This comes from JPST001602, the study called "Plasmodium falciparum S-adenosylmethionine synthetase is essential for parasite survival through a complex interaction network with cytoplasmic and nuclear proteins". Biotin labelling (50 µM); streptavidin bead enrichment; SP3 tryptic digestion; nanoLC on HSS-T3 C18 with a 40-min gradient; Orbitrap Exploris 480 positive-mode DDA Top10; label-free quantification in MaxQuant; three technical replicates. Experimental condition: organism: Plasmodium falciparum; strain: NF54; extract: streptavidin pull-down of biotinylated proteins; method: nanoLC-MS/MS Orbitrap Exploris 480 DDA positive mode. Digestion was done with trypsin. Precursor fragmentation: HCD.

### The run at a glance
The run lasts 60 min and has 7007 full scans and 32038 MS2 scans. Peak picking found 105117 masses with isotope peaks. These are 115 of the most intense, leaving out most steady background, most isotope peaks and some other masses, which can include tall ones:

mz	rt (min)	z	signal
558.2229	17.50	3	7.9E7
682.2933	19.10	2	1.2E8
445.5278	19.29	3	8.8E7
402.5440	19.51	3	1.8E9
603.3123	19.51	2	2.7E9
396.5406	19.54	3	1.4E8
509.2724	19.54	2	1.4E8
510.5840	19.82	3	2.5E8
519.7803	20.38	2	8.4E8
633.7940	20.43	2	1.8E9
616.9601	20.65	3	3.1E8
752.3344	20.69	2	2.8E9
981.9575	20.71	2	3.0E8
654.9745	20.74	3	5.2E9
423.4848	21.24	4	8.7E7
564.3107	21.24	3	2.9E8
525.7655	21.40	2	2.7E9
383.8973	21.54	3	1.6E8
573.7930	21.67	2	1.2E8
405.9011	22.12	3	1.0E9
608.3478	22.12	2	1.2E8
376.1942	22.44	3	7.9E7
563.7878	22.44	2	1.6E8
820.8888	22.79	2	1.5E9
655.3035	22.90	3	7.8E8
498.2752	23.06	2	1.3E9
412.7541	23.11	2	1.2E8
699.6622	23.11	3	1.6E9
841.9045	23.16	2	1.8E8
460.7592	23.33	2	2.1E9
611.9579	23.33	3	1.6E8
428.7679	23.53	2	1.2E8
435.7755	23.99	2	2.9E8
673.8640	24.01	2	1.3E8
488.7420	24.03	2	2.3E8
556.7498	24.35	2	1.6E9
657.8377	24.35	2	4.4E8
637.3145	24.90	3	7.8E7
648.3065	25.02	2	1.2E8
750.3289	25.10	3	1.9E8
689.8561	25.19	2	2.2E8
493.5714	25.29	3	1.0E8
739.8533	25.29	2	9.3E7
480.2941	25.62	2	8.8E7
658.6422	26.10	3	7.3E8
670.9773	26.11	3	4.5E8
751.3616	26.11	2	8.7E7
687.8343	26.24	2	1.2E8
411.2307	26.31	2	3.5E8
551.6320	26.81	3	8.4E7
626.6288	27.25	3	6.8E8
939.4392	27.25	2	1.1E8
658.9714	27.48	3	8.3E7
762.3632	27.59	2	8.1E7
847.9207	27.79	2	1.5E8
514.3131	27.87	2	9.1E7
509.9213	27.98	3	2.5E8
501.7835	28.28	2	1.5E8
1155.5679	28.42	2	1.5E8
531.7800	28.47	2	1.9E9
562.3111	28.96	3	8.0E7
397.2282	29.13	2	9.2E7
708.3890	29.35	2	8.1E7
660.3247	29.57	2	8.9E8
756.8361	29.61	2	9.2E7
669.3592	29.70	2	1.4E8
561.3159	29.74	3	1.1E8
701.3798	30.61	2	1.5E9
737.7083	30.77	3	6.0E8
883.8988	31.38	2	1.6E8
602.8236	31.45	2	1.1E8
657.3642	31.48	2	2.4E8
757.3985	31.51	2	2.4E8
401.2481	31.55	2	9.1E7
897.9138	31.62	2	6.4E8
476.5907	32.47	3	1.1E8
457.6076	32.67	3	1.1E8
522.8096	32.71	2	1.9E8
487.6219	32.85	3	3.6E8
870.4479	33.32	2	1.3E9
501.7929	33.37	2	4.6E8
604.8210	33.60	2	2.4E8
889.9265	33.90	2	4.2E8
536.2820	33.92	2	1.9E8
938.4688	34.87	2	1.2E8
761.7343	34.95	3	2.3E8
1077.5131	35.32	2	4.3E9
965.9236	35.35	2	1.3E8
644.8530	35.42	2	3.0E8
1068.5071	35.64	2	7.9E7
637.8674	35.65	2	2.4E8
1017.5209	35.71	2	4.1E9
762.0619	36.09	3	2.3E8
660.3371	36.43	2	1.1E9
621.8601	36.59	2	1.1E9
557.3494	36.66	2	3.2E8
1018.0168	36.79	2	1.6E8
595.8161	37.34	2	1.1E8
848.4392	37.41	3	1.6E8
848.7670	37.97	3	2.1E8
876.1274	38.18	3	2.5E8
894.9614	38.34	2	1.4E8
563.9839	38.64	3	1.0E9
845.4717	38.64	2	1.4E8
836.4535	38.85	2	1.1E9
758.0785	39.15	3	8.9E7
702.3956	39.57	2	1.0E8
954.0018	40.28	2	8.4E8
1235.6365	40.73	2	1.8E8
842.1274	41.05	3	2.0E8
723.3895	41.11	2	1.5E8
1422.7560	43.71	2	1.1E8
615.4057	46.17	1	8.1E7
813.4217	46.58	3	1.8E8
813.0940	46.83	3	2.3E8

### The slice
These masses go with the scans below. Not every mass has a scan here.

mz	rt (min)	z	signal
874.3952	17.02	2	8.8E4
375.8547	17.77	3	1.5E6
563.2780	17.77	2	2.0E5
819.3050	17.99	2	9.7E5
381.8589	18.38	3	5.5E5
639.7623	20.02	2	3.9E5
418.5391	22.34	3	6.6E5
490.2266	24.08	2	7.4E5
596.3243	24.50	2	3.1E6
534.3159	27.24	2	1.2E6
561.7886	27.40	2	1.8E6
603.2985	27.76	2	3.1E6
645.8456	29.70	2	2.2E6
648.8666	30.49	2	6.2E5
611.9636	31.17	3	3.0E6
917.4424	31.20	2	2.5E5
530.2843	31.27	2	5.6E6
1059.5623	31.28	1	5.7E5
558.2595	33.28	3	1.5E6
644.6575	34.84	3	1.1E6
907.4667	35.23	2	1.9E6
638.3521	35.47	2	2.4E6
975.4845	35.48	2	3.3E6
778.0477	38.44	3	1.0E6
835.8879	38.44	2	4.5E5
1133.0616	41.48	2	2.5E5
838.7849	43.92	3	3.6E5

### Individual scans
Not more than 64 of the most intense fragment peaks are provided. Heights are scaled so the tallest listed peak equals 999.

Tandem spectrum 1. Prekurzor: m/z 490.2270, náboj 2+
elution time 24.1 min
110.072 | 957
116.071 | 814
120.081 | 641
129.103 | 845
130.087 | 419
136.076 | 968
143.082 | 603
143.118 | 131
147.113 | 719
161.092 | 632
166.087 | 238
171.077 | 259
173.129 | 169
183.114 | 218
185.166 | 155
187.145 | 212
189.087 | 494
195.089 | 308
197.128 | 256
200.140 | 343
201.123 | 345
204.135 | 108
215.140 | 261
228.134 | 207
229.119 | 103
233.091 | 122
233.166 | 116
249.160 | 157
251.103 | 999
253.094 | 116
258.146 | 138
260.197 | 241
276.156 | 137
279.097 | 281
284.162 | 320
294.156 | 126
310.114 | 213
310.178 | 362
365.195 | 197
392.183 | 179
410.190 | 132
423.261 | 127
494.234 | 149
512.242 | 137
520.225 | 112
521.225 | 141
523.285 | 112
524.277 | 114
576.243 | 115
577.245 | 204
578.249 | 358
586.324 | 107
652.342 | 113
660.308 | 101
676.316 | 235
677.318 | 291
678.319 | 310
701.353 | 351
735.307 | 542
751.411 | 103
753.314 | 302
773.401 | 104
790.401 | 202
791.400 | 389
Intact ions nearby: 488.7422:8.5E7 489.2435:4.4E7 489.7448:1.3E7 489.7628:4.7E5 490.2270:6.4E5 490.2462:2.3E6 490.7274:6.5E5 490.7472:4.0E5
Top hit: DYDYLYK
Probability correct: 99%
Ions assigned: 147.113 (y1 +K), 310.178 (y2 +Y), 423.261 (y3 +L), 586.324 (y4 +Y), 701.353 (y5 +D), 279.097 (b2 +DY), 129.103 (y1-18), 130.087 (y1-17), 251.103 (a2), 392.183 (internal DYL), 136.076 (imm(Y))

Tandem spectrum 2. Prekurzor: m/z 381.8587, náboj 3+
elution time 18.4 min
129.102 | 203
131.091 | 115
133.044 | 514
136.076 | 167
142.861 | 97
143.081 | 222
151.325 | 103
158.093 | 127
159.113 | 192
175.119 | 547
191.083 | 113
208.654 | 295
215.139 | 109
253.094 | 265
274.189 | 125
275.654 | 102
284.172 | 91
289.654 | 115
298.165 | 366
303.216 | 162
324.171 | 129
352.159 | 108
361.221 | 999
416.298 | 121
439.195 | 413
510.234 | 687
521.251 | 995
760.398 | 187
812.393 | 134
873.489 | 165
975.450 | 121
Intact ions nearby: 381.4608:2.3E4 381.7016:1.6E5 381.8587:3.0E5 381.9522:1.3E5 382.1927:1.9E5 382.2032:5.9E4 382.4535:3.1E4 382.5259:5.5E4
Top hit: SVHDALC[+57.0215]SVR
Probability correct: 99%
Ions assigned: 175.119 (y1 +R), 274.189 (y2 +V), 361.221 (y3 +S), 521.251 (y4 +C[+57.0215]), 324.171 (b3 +SVH), 439.195 (b4 +D), 510.234 (b5 +A), 158.093 (y1-17), 159.113 (a2), 253.094 (internal HD), 133.044 (imm(C(cam)))

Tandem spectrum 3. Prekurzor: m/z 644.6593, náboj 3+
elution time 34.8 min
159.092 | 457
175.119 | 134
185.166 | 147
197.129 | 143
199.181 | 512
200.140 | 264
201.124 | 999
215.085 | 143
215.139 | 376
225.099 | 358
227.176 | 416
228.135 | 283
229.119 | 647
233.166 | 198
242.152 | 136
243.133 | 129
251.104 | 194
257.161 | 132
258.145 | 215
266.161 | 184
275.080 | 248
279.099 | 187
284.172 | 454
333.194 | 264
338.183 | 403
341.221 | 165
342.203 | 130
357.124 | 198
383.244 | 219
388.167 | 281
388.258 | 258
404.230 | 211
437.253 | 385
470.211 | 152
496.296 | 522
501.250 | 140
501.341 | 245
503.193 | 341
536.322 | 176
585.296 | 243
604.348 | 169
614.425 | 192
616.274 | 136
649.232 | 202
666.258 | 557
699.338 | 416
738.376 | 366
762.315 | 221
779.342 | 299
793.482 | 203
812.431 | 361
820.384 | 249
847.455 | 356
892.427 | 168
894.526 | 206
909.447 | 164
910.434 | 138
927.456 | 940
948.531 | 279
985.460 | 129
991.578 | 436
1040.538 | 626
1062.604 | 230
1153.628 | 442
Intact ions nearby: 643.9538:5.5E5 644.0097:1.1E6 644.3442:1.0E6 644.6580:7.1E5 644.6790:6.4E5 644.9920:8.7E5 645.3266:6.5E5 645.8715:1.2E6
Top hit: YDC[+57.0215]NLIIIDLNSDVHK
Probability correct: 99%
Ions assigned: 284.172 (y2 +HK), 383.244 (y3 +V), 585.296 (y5 +SD), 699.338 (y6 +N), 812.431 (y7 +L), 927.456 (y8 +D), 1040.538 (y9 +I), 1153.628 (y10 +I), 279.099 (b2 +YD), 666.258 (b5 +C[+57.0215]NL), 779.342 (b6 +I), 892.427 (b7 +I), 266.161 (y2-18), 909.447 (y8-18), 910.434 (y8-17), 649.232 (b5-17), 762.315 (b6-17), 251.104 (a2), 341.221 (internal NLI), 342.203 (internal IID), 388.167 (internal C[+57.0215]NL), 501.250 (internal C[+57.0215]NLI), 503.193 (internal DC[+57.0215]NL)
Further peaks fit a co-eluting peptide: SHIVVSDMDANFIILQK (3+, m/z 644.01): 225.099 (b2), 338.183 (b3), 388.258 (y3), 437.253 (b4), 501.341 (y4), 536.322 (b5), 614.425 (y5), 738.376 (b7)

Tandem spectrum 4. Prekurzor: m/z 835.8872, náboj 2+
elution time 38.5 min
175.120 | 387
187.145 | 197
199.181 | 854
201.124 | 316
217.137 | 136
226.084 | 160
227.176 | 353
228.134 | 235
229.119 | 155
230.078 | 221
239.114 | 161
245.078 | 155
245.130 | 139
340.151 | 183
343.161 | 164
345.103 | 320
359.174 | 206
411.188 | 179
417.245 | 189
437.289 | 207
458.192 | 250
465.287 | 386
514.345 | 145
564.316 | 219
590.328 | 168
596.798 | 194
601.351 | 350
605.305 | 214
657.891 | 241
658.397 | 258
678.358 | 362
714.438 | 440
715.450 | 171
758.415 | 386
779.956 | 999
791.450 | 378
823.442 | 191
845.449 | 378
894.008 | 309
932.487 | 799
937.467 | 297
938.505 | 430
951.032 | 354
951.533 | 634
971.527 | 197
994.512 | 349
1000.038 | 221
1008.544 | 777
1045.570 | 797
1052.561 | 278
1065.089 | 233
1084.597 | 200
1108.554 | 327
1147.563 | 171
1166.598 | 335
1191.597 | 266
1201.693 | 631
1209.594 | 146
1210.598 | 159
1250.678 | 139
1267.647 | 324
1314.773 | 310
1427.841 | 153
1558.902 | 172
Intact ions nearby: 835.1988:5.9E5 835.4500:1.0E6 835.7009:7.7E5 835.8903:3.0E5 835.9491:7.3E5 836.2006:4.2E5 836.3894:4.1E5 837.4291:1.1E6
Top hit: ENC[+57.0215]TNNFLNFLER
Probability correct: 99%
Ions assigned: 175.120 (y1 +R), 417.245 (y3 +LE), 564.316 (y4 +F), 678.358 (y5 +N), 791.450 (y6 +L), 938.505 (y7 +F), 1052.561 (y8 +N), 1166.598 (y9 +N), 1267.647 (y10 +T), 226.084 (b2-18)

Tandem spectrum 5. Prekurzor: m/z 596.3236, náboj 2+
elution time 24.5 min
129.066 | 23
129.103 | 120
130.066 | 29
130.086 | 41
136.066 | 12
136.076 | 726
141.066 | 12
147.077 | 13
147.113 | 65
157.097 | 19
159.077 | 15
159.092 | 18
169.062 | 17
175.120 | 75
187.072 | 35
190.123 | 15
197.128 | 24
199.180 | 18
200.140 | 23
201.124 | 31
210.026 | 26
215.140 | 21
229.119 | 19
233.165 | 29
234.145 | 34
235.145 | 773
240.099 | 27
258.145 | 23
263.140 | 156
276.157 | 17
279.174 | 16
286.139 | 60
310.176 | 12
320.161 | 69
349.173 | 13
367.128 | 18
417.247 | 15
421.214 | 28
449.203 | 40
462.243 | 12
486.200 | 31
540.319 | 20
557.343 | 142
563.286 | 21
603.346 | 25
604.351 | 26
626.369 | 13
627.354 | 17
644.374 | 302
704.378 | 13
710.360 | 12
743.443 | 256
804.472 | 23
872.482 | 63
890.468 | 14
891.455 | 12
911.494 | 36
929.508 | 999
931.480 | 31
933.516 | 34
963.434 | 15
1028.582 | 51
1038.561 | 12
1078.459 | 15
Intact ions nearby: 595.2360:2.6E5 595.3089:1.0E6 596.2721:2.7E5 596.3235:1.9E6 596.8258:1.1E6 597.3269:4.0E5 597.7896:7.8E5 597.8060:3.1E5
Top hit: YVGEVSPTALR
Probability correct: 99%
Ions assigned: 175.120 (y1 +R), 557.343 (y5), 279.174 (y5^2+), 644.374 (y6 +S), 743.443 (y7 +V), 872.482 (y8 +E), 929.508 (y9 +G), 1028.582 (y10 +V), 263.140 (b2 +YV), 320.161 (b3 +G), 449.203 (b4 +E), 540.319 (y5-17), 626.369 (y6-18), 627.354 (y6-17), 911.494 (y9-18), 235.145 (a2), 129.103 (internal VG-28), 157.097 (internal VG), 159.077 (internal GE-28), 169.062 (internal GE-18), 187.072 (internal GE), 201.124 (internal EV-28), 229.119 (internal EV), 286.139 (internal VGE), 136.076 (imm(Y))

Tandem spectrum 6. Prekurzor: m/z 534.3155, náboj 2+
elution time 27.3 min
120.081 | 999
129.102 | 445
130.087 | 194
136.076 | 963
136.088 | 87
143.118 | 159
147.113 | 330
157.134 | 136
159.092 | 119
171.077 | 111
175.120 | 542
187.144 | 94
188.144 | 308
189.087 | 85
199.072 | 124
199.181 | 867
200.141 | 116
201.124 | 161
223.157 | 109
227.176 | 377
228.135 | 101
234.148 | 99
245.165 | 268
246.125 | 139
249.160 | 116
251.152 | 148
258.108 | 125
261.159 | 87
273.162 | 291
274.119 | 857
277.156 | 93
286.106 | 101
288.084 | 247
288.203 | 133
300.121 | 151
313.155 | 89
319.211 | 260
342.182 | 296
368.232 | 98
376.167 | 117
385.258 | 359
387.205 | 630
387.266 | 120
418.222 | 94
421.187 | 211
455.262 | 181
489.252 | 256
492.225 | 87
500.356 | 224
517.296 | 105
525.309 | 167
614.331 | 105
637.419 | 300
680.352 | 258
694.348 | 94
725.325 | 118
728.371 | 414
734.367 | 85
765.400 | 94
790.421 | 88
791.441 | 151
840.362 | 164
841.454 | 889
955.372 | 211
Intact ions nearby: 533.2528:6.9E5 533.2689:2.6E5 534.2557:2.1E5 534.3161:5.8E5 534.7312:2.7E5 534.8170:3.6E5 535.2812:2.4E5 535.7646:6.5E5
Top hit: LILNNDPIR
Probability correct: 99%
Ions assigned: 175.120 (y1 +R), 288.203 (y2 +I), 385.258 (y3 +P), 614.331 (y5 +ND), 728.371 (y6 +N), 841.454 (y7 +L), 227.176 (b2 +LI), 368.232 (y3-17), 199.181 (a2), 525.309 (precursor-18^2+), 455.262 (internal ILNN)

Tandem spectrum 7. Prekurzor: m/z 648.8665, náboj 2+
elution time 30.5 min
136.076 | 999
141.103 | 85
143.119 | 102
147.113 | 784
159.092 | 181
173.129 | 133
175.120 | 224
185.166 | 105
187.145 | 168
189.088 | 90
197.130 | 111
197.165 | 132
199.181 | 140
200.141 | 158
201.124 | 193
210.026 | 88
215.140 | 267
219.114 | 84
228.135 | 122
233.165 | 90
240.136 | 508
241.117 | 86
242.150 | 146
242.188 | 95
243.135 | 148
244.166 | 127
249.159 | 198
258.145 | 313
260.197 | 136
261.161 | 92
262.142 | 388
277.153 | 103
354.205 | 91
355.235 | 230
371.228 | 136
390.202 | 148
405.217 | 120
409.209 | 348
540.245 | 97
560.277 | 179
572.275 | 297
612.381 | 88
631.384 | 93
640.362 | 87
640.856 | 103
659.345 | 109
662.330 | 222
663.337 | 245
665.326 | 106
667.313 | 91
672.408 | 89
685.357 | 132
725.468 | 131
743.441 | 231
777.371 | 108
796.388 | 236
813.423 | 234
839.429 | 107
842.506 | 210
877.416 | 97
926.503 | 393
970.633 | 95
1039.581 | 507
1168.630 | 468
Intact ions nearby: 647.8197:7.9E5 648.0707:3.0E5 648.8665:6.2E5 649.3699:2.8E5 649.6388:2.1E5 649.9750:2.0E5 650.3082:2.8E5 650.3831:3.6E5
Top hit: KEIIQLYFDK
Probability correct: 99%
Ions assigned: 147.113 (y1 +K), 262.142 (y2 +D), 409.209 (y3 +F), 572.275 (y4 +Y), 685.357 (y5 +L), 813.423 (y6 +Q), 926.503 (y7 +I), 1039.581 (y8 +I), 1168.630 (y9 +E), 258.145 (b2 +KE), 371.228 (b3 +I), 612.381 (b5 +IQ), 725.468 (b6 +L), 796.388 (y6-17), 240.136 (b2-18), 241.117 (b2-17), 354.205 (b3-17), 640.362 (precursor-17^2+), 215.140 (internal EI-28), 242.150 (internal IQ), 243.135 (internal EI), 355.235 (internal IIQ), 405.217 (internal QLY), 136.076 (imm(Y))

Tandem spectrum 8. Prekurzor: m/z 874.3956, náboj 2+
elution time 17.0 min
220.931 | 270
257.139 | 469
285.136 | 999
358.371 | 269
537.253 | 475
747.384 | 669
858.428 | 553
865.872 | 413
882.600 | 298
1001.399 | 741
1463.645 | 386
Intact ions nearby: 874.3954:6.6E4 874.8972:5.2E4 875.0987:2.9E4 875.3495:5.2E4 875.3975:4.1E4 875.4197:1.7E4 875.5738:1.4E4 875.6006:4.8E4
Top hit: HFSEQEDQPISDTSK
Probability correct: 60%
Ions assigned: 537.253 (y5), 747.384 (y7 +PI), 1463.645 (y13), 285.136 (b2 +HF), 1001.399 (b8), 858.428 (y8-17), 257.139 (a2)

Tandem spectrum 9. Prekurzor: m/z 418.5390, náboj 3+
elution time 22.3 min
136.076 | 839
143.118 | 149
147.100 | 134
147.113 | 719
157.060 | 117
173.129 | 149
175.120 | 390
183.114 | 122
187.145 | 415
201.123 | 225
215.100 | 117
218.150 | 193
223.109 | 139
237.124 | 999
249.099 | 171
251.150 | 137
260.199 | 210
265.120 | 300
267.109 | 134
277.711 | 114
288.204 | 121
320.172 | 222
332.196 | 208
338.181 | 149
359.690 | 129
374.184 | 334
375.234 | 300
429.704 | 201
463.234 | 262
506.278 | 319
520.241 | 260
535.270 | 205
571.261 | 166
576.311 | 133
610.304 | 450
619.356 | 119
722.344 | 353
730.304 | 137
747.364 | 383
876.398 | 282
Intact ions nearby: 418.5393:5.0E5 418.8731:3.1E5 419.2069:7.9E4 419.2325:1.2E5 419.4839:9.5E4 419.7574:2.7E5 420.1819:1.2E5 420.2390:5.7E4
Top hit: ITYEHFMNAK
Probability correct: 99%
Ions assigned: 147.113 (y1 +K), 218.150 (y2 +A), 332.196 (y3 +N), 463.234 (y4 +M), 610.304 (y5 +F), 747.364 (y6 +H), 374.184 (y6^2+), 876.398 (y7 +E), 520.241 (y8^2+ +Y), 201.123 (y2-17), 429.704 (y7-18^2+), 187.145 (a2), 237.124 (internal TY-28), 249.099 (internal EH-18), 265.120 (internal TY), 267.109 (internal EH), 136.076 (imm(Y))

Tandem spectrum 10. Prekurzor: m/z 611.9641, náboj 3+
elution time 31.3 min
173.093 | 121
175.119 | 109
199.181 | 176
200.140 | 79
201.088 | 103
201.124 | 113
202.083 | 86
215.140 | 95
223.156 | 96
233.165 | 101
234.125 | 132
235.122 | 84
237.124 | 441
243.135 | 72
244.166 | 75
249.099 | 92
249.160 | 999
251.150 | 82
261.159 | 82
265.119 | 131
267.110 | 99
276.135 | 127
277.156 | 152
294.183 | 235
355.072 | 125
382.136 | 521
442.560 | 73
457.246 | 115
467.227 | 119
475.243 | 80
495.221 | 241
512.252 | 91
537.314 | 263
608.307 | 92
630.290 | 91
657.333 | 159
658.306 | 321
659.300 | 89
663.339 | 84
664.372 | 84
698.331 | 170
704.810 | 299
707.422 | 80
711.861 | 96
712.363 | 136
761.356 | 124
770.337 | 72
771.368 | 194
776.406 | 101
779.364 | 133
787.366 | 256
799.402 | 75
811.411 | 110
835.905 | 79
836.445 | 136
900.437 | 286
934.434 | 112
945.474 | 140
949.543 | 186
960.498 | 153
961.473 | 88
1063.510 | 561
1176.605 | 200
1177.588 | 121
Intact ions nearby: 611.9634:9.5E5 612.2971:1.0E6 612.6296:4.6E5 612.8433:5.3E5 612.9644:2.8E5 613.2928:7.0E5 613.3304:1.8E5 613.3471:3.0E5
Top hit: YIDEHIYLESNYFK
Probability correct: 99%
Ions assigned: 294.183 (y2 +FK), 457.246 (y3 +Y), 787.366 (y6 +ESN), 900.437 (y7 +L), 1063.510 (y8 +Y), 1176.605 (y9 +I), 657.333 (y10^2+ +H), 779.364 (y12^2+ +DE), 835.905 (y13^2+ +I), 277.156 (b2 +YI), 771.368 (b6), 934.434 (b7 +Y), 770.337 (y6-17), 249.160 (a2), 382.136 (internal DEH), 495.221 (internal IDEH)

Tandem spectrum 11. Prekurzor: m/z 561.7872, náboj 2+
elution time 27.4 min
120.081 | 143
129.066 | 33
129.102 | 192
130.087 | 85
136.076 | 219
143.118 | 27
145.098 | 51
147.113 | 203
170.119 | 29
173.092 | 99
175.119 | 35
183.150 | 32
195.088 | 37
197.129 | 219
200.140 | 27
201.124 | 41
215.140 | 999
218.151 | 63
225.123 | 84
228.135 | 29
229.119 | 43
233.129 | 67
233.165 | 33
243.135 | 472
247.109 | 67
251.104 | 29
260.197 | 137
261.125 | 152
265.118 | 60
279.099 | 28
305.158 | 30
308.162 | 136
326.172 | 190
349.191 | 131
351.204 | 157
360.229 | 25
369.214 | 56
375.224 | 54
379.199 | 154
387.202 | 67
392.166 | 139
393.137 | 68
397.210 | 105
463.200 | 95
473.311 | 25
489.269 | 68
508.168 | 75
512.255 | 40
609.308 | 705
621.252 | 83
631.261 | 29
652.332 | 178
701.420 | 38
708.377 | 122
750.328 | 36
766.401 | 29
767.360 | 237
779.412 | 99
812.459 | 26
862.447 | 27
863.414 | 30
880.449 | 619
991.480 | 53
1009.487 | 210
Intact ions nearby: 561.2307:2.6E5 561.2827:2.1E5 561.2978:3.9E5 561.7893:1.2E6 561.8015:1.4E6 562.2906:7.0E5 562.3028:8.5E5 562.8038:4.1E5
Top hit: IEIDYNDLK
Probability correct: 99%
Ions assigned: 147.113 (y1 +K), 260.197 (y2 +L), 375.224 (y3 +D), 489.269 (y4 +N), 652.332 (y5 +Y), 767.360 (y6 +D), 880.449 (y7 +I), 1009.487 (y8 +E), 243.135 (b2 +IE), 129.102 (y1-18), 130.087 (y1-17), 750.328 (y6-17), 863.414 (y7-17), 991.480 (y8-18), 225.123 (b2-18), 215.140 (a2), 201.124 (internal ID-28), 229.119 (internal ID), 251.104 (internal DY-28), 279.099 (internal DY), 508.168 (internal DYND), 136.076 (imm(Y))
Further peaks fit a co-eluting peptide: ELTAVPYMAK (2+, m/z 561.80): 218.151 (y2), 349.191 (y3), 512.255 (y4), 609.308 (y5), 708.377 (y6), 779.412 (y7)

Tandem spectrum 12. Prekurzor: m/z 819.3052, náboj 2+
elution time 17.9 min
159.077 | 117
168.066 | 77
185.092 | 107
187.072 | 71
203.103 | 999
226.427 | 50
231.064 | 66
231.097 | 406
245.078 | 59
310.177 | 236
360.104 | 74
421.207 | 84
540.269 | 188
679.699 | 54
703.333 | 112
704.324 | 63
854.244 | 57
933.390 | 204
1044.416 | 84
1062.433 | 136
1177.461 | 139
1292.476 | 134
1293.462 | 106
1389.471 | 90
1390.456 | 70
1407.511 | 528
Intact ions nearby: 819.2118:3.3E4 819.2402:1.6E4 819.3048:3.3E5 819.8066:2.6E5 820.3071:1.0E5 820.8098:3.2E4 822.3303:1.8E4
Top hit: TEDDDEDDYTEYK
Probability correct: 99%
Ions assigned: 310.177 (y2 +YK), 540.269 (y4 +TE), 703.333 (y5 +Y), 933.390 (y7 +DD), 1062.433 (y8 +E), 1177.461 (y9 +D), 1292.476 (y10 +D), 1407.511 (y11 +D), 231.097 (b2 +TE), 421.207 (y3-18), 1044.416 (y8-18), 203.103 (a2), 231.064 (internal DD), 245.078 (internal ED), 360.104 (internal EDD)

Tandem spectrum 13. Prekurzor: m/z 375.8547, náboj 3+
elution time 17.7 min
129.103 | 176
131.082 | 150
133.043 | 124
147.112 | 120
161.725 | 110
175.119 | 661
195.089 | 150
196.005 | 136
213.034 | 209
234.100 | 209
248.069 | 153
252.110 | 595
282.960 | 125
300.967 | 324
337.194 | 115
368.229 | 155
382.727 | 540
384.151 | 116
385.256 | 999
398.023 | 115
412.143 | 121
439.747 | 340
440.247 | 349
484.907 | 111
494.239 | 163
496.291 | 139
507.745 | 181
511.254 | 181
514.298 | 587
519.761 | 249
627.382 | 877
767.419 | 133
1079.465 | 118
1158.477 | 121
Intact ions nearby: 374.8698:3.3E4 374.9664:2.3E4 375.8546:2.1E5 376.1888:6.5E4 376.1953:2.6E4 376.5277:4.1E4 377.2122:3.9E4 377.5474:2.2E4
Top hit: SC[+57.0215]GGHLEPLR
Probability correct: 99%
Ions assigned: 175.119 (y1 +R), 385.256 (y3 +PL), 514.298 (y4 +E), 627.382 (y5 +L), 382.727 (y6^2+ +H), 439.747 (y8^2+ +GG), 519.761 (y9^2+ +C[+57.0215]), 248.069 (b2 +SC[+57.0215]), 368.229 (y3-17), 496.291 (y4-18), 511.254 (y9-17^2+), 195.089 (internal GH), 252.110 (internal GGH), 412.143 (internal C[+57.0215]GGH), 133.043 (imm(C(cam))), 440.247 (y8^2+ isotope)

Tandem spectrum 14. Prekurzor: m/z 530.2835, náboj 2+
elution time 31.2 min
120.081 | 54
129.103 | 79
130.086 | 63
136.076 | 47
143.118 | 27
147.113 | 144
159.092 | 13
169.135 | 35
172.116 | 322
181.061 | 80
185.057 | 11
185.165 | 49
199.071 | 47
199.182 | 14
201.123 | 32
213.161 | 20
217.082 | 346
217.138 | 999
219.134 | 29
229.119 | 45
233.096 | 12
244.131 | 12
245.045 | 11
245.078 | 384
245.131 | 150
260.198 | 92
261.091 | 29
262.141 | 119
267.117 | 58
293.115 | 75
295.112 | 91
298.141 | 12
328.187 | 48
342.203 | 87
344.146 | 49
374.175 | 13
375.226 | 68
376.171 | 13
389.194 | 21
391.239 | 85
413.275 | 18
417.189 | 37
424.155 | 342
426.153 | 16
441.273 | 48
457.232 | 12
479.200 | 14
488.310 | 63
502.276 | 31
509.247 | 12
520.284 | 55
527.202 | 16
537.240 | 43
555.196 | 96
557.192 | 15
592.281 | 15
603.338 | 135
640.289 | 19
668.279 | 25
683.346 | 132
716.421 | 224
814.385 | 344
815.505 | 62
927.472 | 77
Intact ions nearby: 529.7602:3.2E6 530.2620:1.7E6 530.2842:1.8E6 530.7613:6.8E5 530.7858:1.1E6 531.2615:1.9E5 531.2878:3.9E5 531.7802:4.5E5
Top hit: DEVIDLIDK
Probability correct: 99%
Ions assigned: 147.113 (y1 +K), 262.141 (y2 +D), 375.226 (y3 +I), 488.310 (y4 +L), 603.338 (y5 +D), 716.421 (y6 +I), 245.078 (b2 +DE), 344.146 (b3 +V), 457.232 (b4 +I), 129.103 (y1-18), 130.086 (y1-17), 244.131 (y2-18), 217.082 (a2), 328.187 (internal VID), 342.203 (internal EVI), 441.273 (internal VIDL)
Further peaks fit a co-eluting peptide: MIMYEMIK (2+, m/z 529.76): 245.131 (b2), 260.198 (y2), 376.171 (b3), 391.239 (y3), 520.284 (y4), 668.279 (b5), 683.346 (y5), 814.385 (y6), 927.472 (y7)

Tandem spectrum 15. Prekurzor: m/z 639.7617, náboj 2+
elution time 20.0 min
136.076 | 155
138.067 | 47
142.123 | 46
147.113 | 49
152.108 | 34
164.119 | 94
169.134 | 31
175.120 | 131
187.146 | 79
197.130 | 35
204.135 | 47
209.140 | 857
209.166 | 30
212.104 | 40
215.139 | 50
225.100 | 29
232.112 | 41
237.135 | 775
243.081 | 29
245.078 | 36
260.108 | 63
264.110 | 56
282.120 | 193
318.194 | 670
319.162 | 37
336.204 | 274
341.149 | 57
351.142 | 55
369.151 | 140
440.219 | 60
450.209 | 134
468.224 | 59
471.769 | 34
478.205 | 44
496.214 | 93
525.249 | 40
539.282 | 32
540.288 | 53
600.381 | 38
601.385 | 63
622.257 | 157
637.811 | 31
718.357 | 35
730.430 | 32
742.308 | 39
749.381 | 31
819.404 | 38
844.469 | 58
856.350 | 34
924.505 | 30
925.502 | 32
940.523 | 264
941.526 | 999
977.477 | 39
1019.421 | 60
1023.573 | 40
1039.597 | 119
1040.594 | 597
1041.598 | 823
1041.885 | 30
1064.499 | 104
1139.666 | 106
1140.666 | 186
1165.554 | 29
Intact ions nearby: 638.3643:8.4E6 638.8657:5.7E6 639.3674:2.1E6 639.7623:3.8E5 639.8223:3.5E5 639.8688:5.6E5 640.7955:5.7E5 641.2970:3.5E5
Top hit: VC[+57.0215]YNYEMN[+0.9840]GK
Probability correct: 85%
Ions assigned: 147.113 (y1 +K), 204.135 (y2 +G), 319.162 (y3 +N[+0.9840]), 450.209 (y4 +M), 742.308 (y6 +YE), 856.350 (y7 +N), 1019.421 (y8 +Y), 260.108 (b2 +VC[+57.0215]), 232.112 (a2), 136.076 (imm(Y))

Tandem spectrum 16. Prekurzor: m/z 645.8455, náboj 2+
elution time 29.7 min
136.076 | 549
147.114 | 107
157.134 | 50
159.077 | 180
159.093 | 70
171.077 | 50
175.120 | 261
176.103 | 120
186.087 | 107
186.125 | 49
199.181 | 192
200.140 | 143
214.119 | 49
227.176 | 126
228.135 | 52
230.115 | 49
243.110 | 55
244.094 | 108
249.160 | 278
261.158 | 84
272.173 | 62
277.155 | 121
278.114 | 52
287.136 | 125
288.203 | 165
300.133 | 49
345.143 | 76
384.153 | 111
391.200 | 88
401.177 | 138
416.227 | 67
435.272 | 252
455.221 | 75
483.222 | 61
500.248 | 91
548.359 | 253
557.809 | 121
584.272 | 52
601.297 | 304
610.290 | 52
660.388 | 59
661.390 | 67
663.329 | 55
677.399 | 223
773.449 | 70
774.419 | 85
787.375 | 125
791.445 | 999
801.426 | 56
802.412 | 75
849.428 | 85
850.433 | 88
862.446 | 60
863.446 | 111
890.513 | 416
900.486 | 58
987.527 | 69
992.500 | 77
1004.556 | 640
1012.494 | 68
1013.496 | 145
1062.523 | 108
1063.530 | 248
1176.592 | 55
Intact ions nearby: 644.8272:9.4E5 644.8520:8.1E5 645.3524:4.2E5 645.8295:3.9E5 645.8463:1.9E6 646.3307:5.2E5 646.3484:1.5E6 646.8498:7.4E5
Top hit: TGQNVNELFLR
Probability correct: 99%
Ions assigned: 175.120 (y1 +R), 288.203 (y2 +L), 435.272 (y3 +F), 548.359 (y4 +L), 677.399 (y5 +E), 791.445 (y6 +N), 890.513 (y7 +V), 1004.556 (y8 +N), 159.077 (b2 +TG), 287.136 (b3 +Q), 401.177 (b4 +N), 500.248 (b5 +V), 774.419 (y6-17), 987.527 (y8-17), 557.809 (y9-18^2+), 384.153 (b4-17), 483.222 (b5-17), 186.087 (internal GQ), 186.125 (internal NV-28), 214.119 (internal NV), 243.110 (internal QN), 244.094 (internal NE), 300.133 (internal GQN)

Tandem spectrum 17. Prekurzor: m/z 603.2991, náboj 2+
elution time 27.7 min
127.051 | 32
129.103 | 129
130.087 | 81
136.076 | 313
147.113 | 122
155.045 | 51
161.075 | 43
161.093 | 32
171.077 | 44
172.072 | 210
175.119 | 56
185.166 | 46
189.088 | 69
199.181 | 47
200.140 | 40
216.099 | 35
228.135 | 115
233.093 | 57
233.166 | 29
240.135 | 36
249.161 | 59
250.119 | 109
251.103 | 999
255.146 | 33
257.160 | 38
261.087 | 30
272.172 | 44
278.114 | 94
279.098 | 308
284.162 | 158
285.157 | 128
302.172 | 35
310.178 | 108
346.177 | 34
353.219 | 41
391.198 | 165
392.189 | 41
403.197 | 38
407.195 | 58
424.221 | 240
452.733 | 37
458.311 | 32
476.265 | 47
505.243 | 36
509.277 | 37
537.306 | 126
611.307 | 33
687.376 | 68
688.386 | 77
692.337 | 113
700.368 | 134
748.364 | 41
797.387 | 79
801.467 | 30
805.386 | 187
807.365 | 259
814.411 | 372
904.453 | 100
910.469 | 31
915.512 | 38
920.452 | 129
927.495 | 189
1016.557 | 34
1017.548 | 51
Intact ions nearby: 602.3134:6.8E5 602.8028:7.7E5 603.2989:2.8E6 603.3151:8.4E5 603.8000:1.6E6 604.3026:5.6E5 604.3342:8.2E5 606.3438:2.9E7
Top hit: DYINYINYK
Probability correct: 99%
Ions assigned: 147.113 (y1 +K), 310.178 (y2 +Y), 424.221 (y3 +N), 537.306 (y4 +I), 700.368 (y5 +Y), 814.411 (y6 +N), 927.495 (y7 +I), 279.098 (b2 +DY), 129.103 (y1-18), 130.087 (y1-17), 407.195 (y3-17), 797.387 (y6-17), 910.469 (y7-17), 261.087 (b2-18), 251.103 (a2), 200.140 (internal IN-28), 228.135 (internal IN), 250.119 (internal NY-28), 278.114 (internal NY), 391.198 (internal YIN), 505.243 (internal NYIN), 136.076 (imm(Y))
Further peaks fit a co-eluting peptide: GNLIDSEGFPR (2+, m/z 602.80): 172.072 (b2), 175.119 (y1), 272.172 (y2), 285.157 (b3), 476.265 (y4), 692.337 (y6), 807.365 (y7), 920.452 (y8)

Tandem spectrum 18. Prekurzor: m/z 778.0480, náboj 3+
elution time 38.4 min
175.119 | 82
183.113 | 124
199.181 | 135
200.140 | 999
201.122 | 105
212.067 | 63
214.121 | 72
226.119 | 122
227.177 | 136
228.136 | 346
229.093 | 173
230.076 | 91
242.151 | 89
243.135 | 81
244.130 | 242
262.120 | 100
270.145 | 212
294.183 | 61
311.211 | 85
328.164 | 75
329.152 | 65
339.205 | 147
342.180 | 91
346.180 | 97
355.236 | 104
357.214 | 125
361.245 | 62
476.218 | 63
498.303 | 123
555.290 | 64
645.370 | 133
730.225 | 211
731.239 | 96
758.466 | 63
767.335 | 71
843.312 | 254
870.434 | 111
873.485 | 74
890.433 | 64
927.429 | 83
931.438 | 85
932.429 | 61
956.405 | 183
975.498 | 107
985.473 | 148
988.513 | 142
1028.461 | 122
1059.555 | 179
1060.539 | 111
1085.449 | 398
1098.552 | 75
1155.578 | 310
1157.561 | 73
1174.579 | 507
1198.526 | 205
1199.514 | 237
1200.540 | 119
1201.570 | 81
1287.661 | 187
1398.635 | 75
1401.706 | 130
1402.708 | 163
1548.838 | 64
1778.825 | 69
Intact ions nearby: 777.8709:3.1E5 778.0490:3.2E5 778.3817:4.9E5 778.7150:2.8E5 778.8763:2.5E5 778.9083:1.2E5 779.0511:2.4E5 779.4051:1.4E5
Top hit: NINNVDNFNIDADDIFHLTK
Probability correct: 99%
Ions assigned: 361.245 (y3 +LTK), 498.303 (y4 +H), 645.370 (y5 +F), 758.466 (y6 +I), 873.485 (y7 +D), 988.513 (y8 +D), 1059.555 (y9 +A), 1174.579 (y10 +D), 1287.661 (y11 +I), 1401.706 (y12 +N), 228.136 (b2 +NI), 342.180 (b3 +N), 555.290 (b5 +NV), 931.438 (b8 +DNF), 1157.561 (y10-17), 767.335 (b7-17), 1028.461 (b9-17), 200.140 (a2), 328.164 (internal NNV), 476.218 (internal VDNF), 1402.708 (y12 isotope)

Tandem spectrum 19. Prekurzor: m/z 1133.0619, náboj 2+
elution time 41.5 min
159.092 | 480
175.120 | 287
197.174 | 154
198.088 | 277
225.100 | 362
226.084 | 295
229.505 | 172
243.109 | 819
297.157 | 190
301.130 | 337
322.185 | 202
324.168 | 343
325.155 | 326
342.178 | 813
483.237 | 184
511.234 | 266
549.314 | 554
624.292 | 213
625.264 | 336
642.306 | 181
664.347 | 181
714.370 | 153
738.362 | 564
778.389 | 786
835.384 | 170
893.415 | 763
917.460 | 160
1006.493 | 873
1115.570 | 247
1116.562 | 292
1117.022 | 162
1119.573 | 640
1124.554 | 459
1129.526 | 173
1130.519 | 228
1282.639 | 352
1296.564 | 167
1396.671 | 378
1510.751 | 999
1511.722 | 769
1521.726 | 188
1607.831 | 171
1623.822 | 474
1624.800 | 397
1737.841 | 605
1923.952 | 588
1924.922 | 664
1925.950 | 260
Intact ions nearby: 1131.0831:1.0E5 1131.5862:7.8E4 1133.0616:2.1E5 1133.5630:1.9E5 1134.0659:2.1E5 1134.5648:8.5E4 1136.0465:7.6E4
Top hit: QNVWNLNNYIIDNDNIFR
Probability correct: 99%
Ions assigned: 175.120 (y1 +R), 322.185 (y2 +F), 549.314 (y4 +NI), 664.347 (y5 +D), 778.389 (y6 +N), 893.415 (y7 +D), 1006.493 (y8 +I), 1119.573 (y9 +I), 1282.639 (y10 +Y), 1396.671 (y11 +N), 1510.751 (y12 +N), 1623.822 (y13 +L), 1737.841 (y14 +N), 1923.952 (y15 +W), 243.109 (b2 +QN), 342.178 (b3 +V), 642.306 (b5 +WN), 225.100 (b2-18), 226.084 (b2-17), 324.168 (b3-18), 325.155 (b3-17), 511.234 (b4-17), 624.292 (b5-18), 625.264 (b5-17), 738.362 (b6-17), 1129.526 (b9-17), 1925.950 (b16-18), 1124.554 (precursor-17^2+), 301.130 (internal WN), 159.092 (imm(W))

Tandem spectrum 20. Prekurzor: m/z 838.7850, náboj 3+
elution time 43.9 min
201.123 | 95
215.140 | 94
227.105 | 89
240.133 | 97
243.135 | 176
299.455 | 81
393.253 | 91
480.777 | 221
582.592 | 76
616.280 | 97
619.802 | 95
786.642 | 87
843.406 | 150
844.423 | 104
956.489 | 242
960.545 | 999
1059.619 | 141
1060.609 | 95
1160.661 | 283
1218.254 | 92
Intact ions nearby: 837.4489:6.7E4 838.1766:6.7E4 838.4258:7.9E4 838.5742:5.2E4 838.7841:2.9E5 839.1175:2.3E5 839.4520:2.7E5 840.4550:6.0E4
Top hit: LEEKDDILNQGVTVPEILDFVK
Probability correct: 90%
Ions assigned: 393.253 (y3 +FVK), 960.545 (y8), 480.777 (y8^2+), 1059.619 (y9 +V), 1160.661 (y10 +T), 243.135 (b2 +LE), 843.406 (b7), 956.489 (b8 +L), 619.802 (b11-17^2+), 215.140 (a2), 201.123 (internal VT), 227.105 (internal PE)

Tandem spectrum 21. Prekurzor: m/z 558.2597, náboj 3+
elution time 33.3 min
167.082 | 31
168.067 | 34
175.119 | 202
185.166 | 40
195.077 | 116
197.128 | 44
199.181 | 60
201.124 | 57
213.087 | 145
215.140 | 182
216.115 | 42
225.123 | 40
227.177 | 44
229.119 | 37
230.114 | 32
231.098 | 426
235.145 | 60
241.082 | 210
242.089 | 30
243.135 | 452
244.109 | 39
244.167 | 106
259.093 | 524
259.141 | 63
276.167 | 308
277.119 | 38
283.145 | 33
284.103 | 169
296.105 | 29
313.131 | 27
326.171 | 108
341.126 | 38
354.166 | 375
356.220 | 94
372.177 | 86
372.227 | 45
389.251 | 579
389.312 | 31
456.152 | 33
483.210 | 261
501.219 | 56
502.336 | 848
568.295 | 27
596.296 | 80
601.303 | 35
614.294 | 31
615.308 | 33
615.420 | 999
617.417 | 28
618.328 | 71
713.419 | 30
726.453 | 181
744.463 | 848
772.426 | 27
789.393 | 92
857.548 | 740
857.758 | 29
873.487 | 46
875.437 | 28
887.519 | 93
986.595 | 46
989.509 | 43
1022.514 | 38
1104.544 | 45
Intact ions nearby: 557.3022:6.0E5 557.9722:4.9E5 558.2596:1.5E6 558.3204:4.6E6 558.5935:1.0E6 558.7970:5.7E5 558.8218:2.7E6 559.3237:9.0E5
Top hit: WN[-17.0265]GDIDSIFDDHKK
Probability correct: 35%
Ions assigned: 789.393 (y6), 989.509 (y8 +SI), 1104.544 (y9 +D), 284.103 (b2 +WN[-17.0265]), 341.126 (b3 +G), 456.152 (b4 +D), 313.131 (a3)

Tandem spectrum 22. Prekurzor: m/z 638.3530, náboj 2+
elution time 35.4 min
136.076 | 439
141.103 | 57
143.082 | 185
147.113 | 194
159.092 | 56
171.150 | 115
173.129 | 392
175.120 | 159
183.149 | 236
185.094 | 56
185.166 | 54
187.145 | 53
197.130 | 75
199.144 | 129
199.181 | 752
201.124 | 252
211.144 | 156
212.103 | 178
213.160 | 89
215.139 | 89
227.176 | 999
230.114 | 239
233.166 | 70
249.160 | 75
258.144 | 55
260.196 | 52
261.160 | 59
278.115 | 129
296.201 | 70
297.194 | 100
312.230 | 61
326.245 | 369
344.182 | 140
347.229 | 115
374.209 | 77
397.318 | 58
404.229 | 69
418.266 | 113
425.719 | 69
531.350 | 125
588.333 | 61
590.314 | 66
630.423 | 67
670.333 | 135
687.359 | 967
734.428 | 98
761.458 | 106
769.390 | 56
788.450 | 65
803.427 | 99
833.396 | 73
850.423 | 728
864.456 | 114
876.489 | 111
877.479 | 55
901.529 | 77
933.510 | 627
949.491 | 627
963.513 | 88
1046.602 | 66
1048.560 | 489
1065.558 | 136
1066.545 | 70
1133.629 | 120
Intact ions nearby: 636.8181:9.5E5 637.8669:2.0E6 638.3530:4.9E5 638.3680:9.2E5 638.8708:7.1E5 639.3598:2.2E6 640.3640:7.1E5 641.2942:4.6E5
Top hit: AASLGDMVLATVK
Probability correct: 99%
Ions assigned: 147.113 (y1 +K), 347.229 (y3 +TV), 418.266 (y4 +A), 531.350 (y5 +L), 630.423 (y6 +V), 761.458 (y7 +M), 876.489 (y8 +D), 933.510 (y9 +G), 1046.602 (y10 +L), 1133.629 (y11 +S), 143.082 (b2 +AA), 230.114 (b3 +S), 212.103 (b3-18)

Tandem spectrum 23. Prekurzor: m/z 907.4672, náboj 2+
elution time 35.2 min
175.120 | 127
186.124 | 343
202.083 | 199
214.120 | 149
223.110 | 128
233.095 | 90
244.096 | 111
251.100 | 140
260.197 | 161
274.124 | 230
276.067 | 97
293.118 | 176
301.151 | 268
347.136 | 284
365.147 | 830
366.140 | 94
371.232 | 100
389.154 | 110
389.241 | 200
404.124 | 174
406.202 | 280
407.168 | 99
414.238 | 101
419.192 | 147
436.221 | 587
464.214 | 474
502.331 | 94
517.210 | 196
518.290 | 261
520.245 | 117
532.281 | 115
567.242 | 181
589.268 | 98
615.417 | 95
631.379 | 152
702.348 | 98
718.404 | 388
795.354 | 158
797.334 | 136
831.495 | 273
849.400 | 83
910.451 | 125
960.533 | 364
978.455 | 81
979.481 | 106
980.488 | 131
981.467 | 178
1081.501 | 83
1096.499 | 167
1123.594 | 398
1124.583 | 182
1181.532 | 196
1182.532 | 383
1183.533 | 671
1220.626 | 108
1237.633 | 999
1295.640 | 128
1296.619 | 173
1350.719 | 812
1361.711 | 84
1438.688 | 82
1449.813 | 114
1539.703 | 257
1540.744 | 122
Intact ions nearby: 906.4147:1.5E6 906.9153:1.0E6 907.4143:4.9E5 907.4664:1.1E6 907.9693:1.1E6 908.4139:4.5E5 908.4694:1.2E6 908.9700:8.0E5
Top hit: YSNVINYELSIEEIK
Probability correct: 99%
Ions assigned: 260.197 (y2 +IK), 389.241 (y3 +E), 518.290 (y4 +E), 718.404 (y6 +SI), 831.495 (y7 +L), 960.533 (y8 +E), 1123.594 (y9 +Y), 1237.633 (y10 +N), 1350.719 (y11 +I), 251.100 (b2 +YS), 365.147 (b3 +N), 464.214 (b4 +V), 371.232 (y3-18), 1220.626 (y10-17), 233.095 (b2-18), 347.136 (b3-18), 223.110 (a2), 436.221 (a4), 186.124 (internal NV-28), 202.083 (internal SN), 214.120 (internal NV), 301.151 (internal SNV), 406.202 (internal YEL), 414.238 (internal SNVI), 520.245 (internal INYE)

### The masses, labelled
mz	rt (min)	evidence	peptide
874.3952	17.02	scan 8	HFSEQEDQPISDTSK (uncertain)
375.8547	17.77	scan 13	SC[+57.0215]GGHLEPLR
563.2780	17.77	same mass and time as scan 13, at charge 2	SC[+57.0215]GGHLEPLR
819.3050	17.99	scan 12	TEDDDEDDYTEYK
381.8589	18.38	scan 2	SVHDALC[+57.0215]SVR
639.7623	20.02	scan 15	VC[+57.0215]YNYEMN[+0.9840]GK
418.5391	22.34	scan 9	ITYEHFMNAK
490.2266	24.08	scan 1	DYDYLYK
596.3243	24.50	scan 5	YVGEVSPTALR
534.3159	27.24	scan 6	LILNNDPIR
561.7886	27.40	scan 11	IEIDYNDLK
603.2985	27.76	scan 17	DYINYINYK
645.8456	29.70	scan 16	TGQNVNELFLR
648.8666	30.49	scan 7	KEIIQLYFDK
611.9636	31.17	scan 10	YIDEHIYLESNYFK
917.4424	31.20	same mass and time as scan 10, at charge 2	YIDEHIYLESNYFK
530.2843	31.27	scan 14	DEVIDLIDK
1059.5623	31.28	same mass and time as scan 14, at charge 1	DEVIDLIDK
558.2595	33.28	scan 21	WN[-17.0265]GDIDSIFDDHKK (only a guess)
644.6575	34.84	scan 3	YDC[+57.0215]NLIIIDLNSDVHK
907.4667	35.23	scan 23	YSNVINYELSIEEIK
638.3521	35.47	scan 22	AASLGDMVLATVK
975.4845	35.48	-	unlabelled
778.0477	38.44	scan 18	NINNVDNFNIDADDIFHLTK
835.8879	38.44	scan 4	ENC[+57.0215]TNNFLNFLER
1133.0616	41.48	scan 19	QNVWNLNNYIIDNDNIFR
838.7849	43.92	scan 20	LEEKDDILNQGVTVPEILDFVK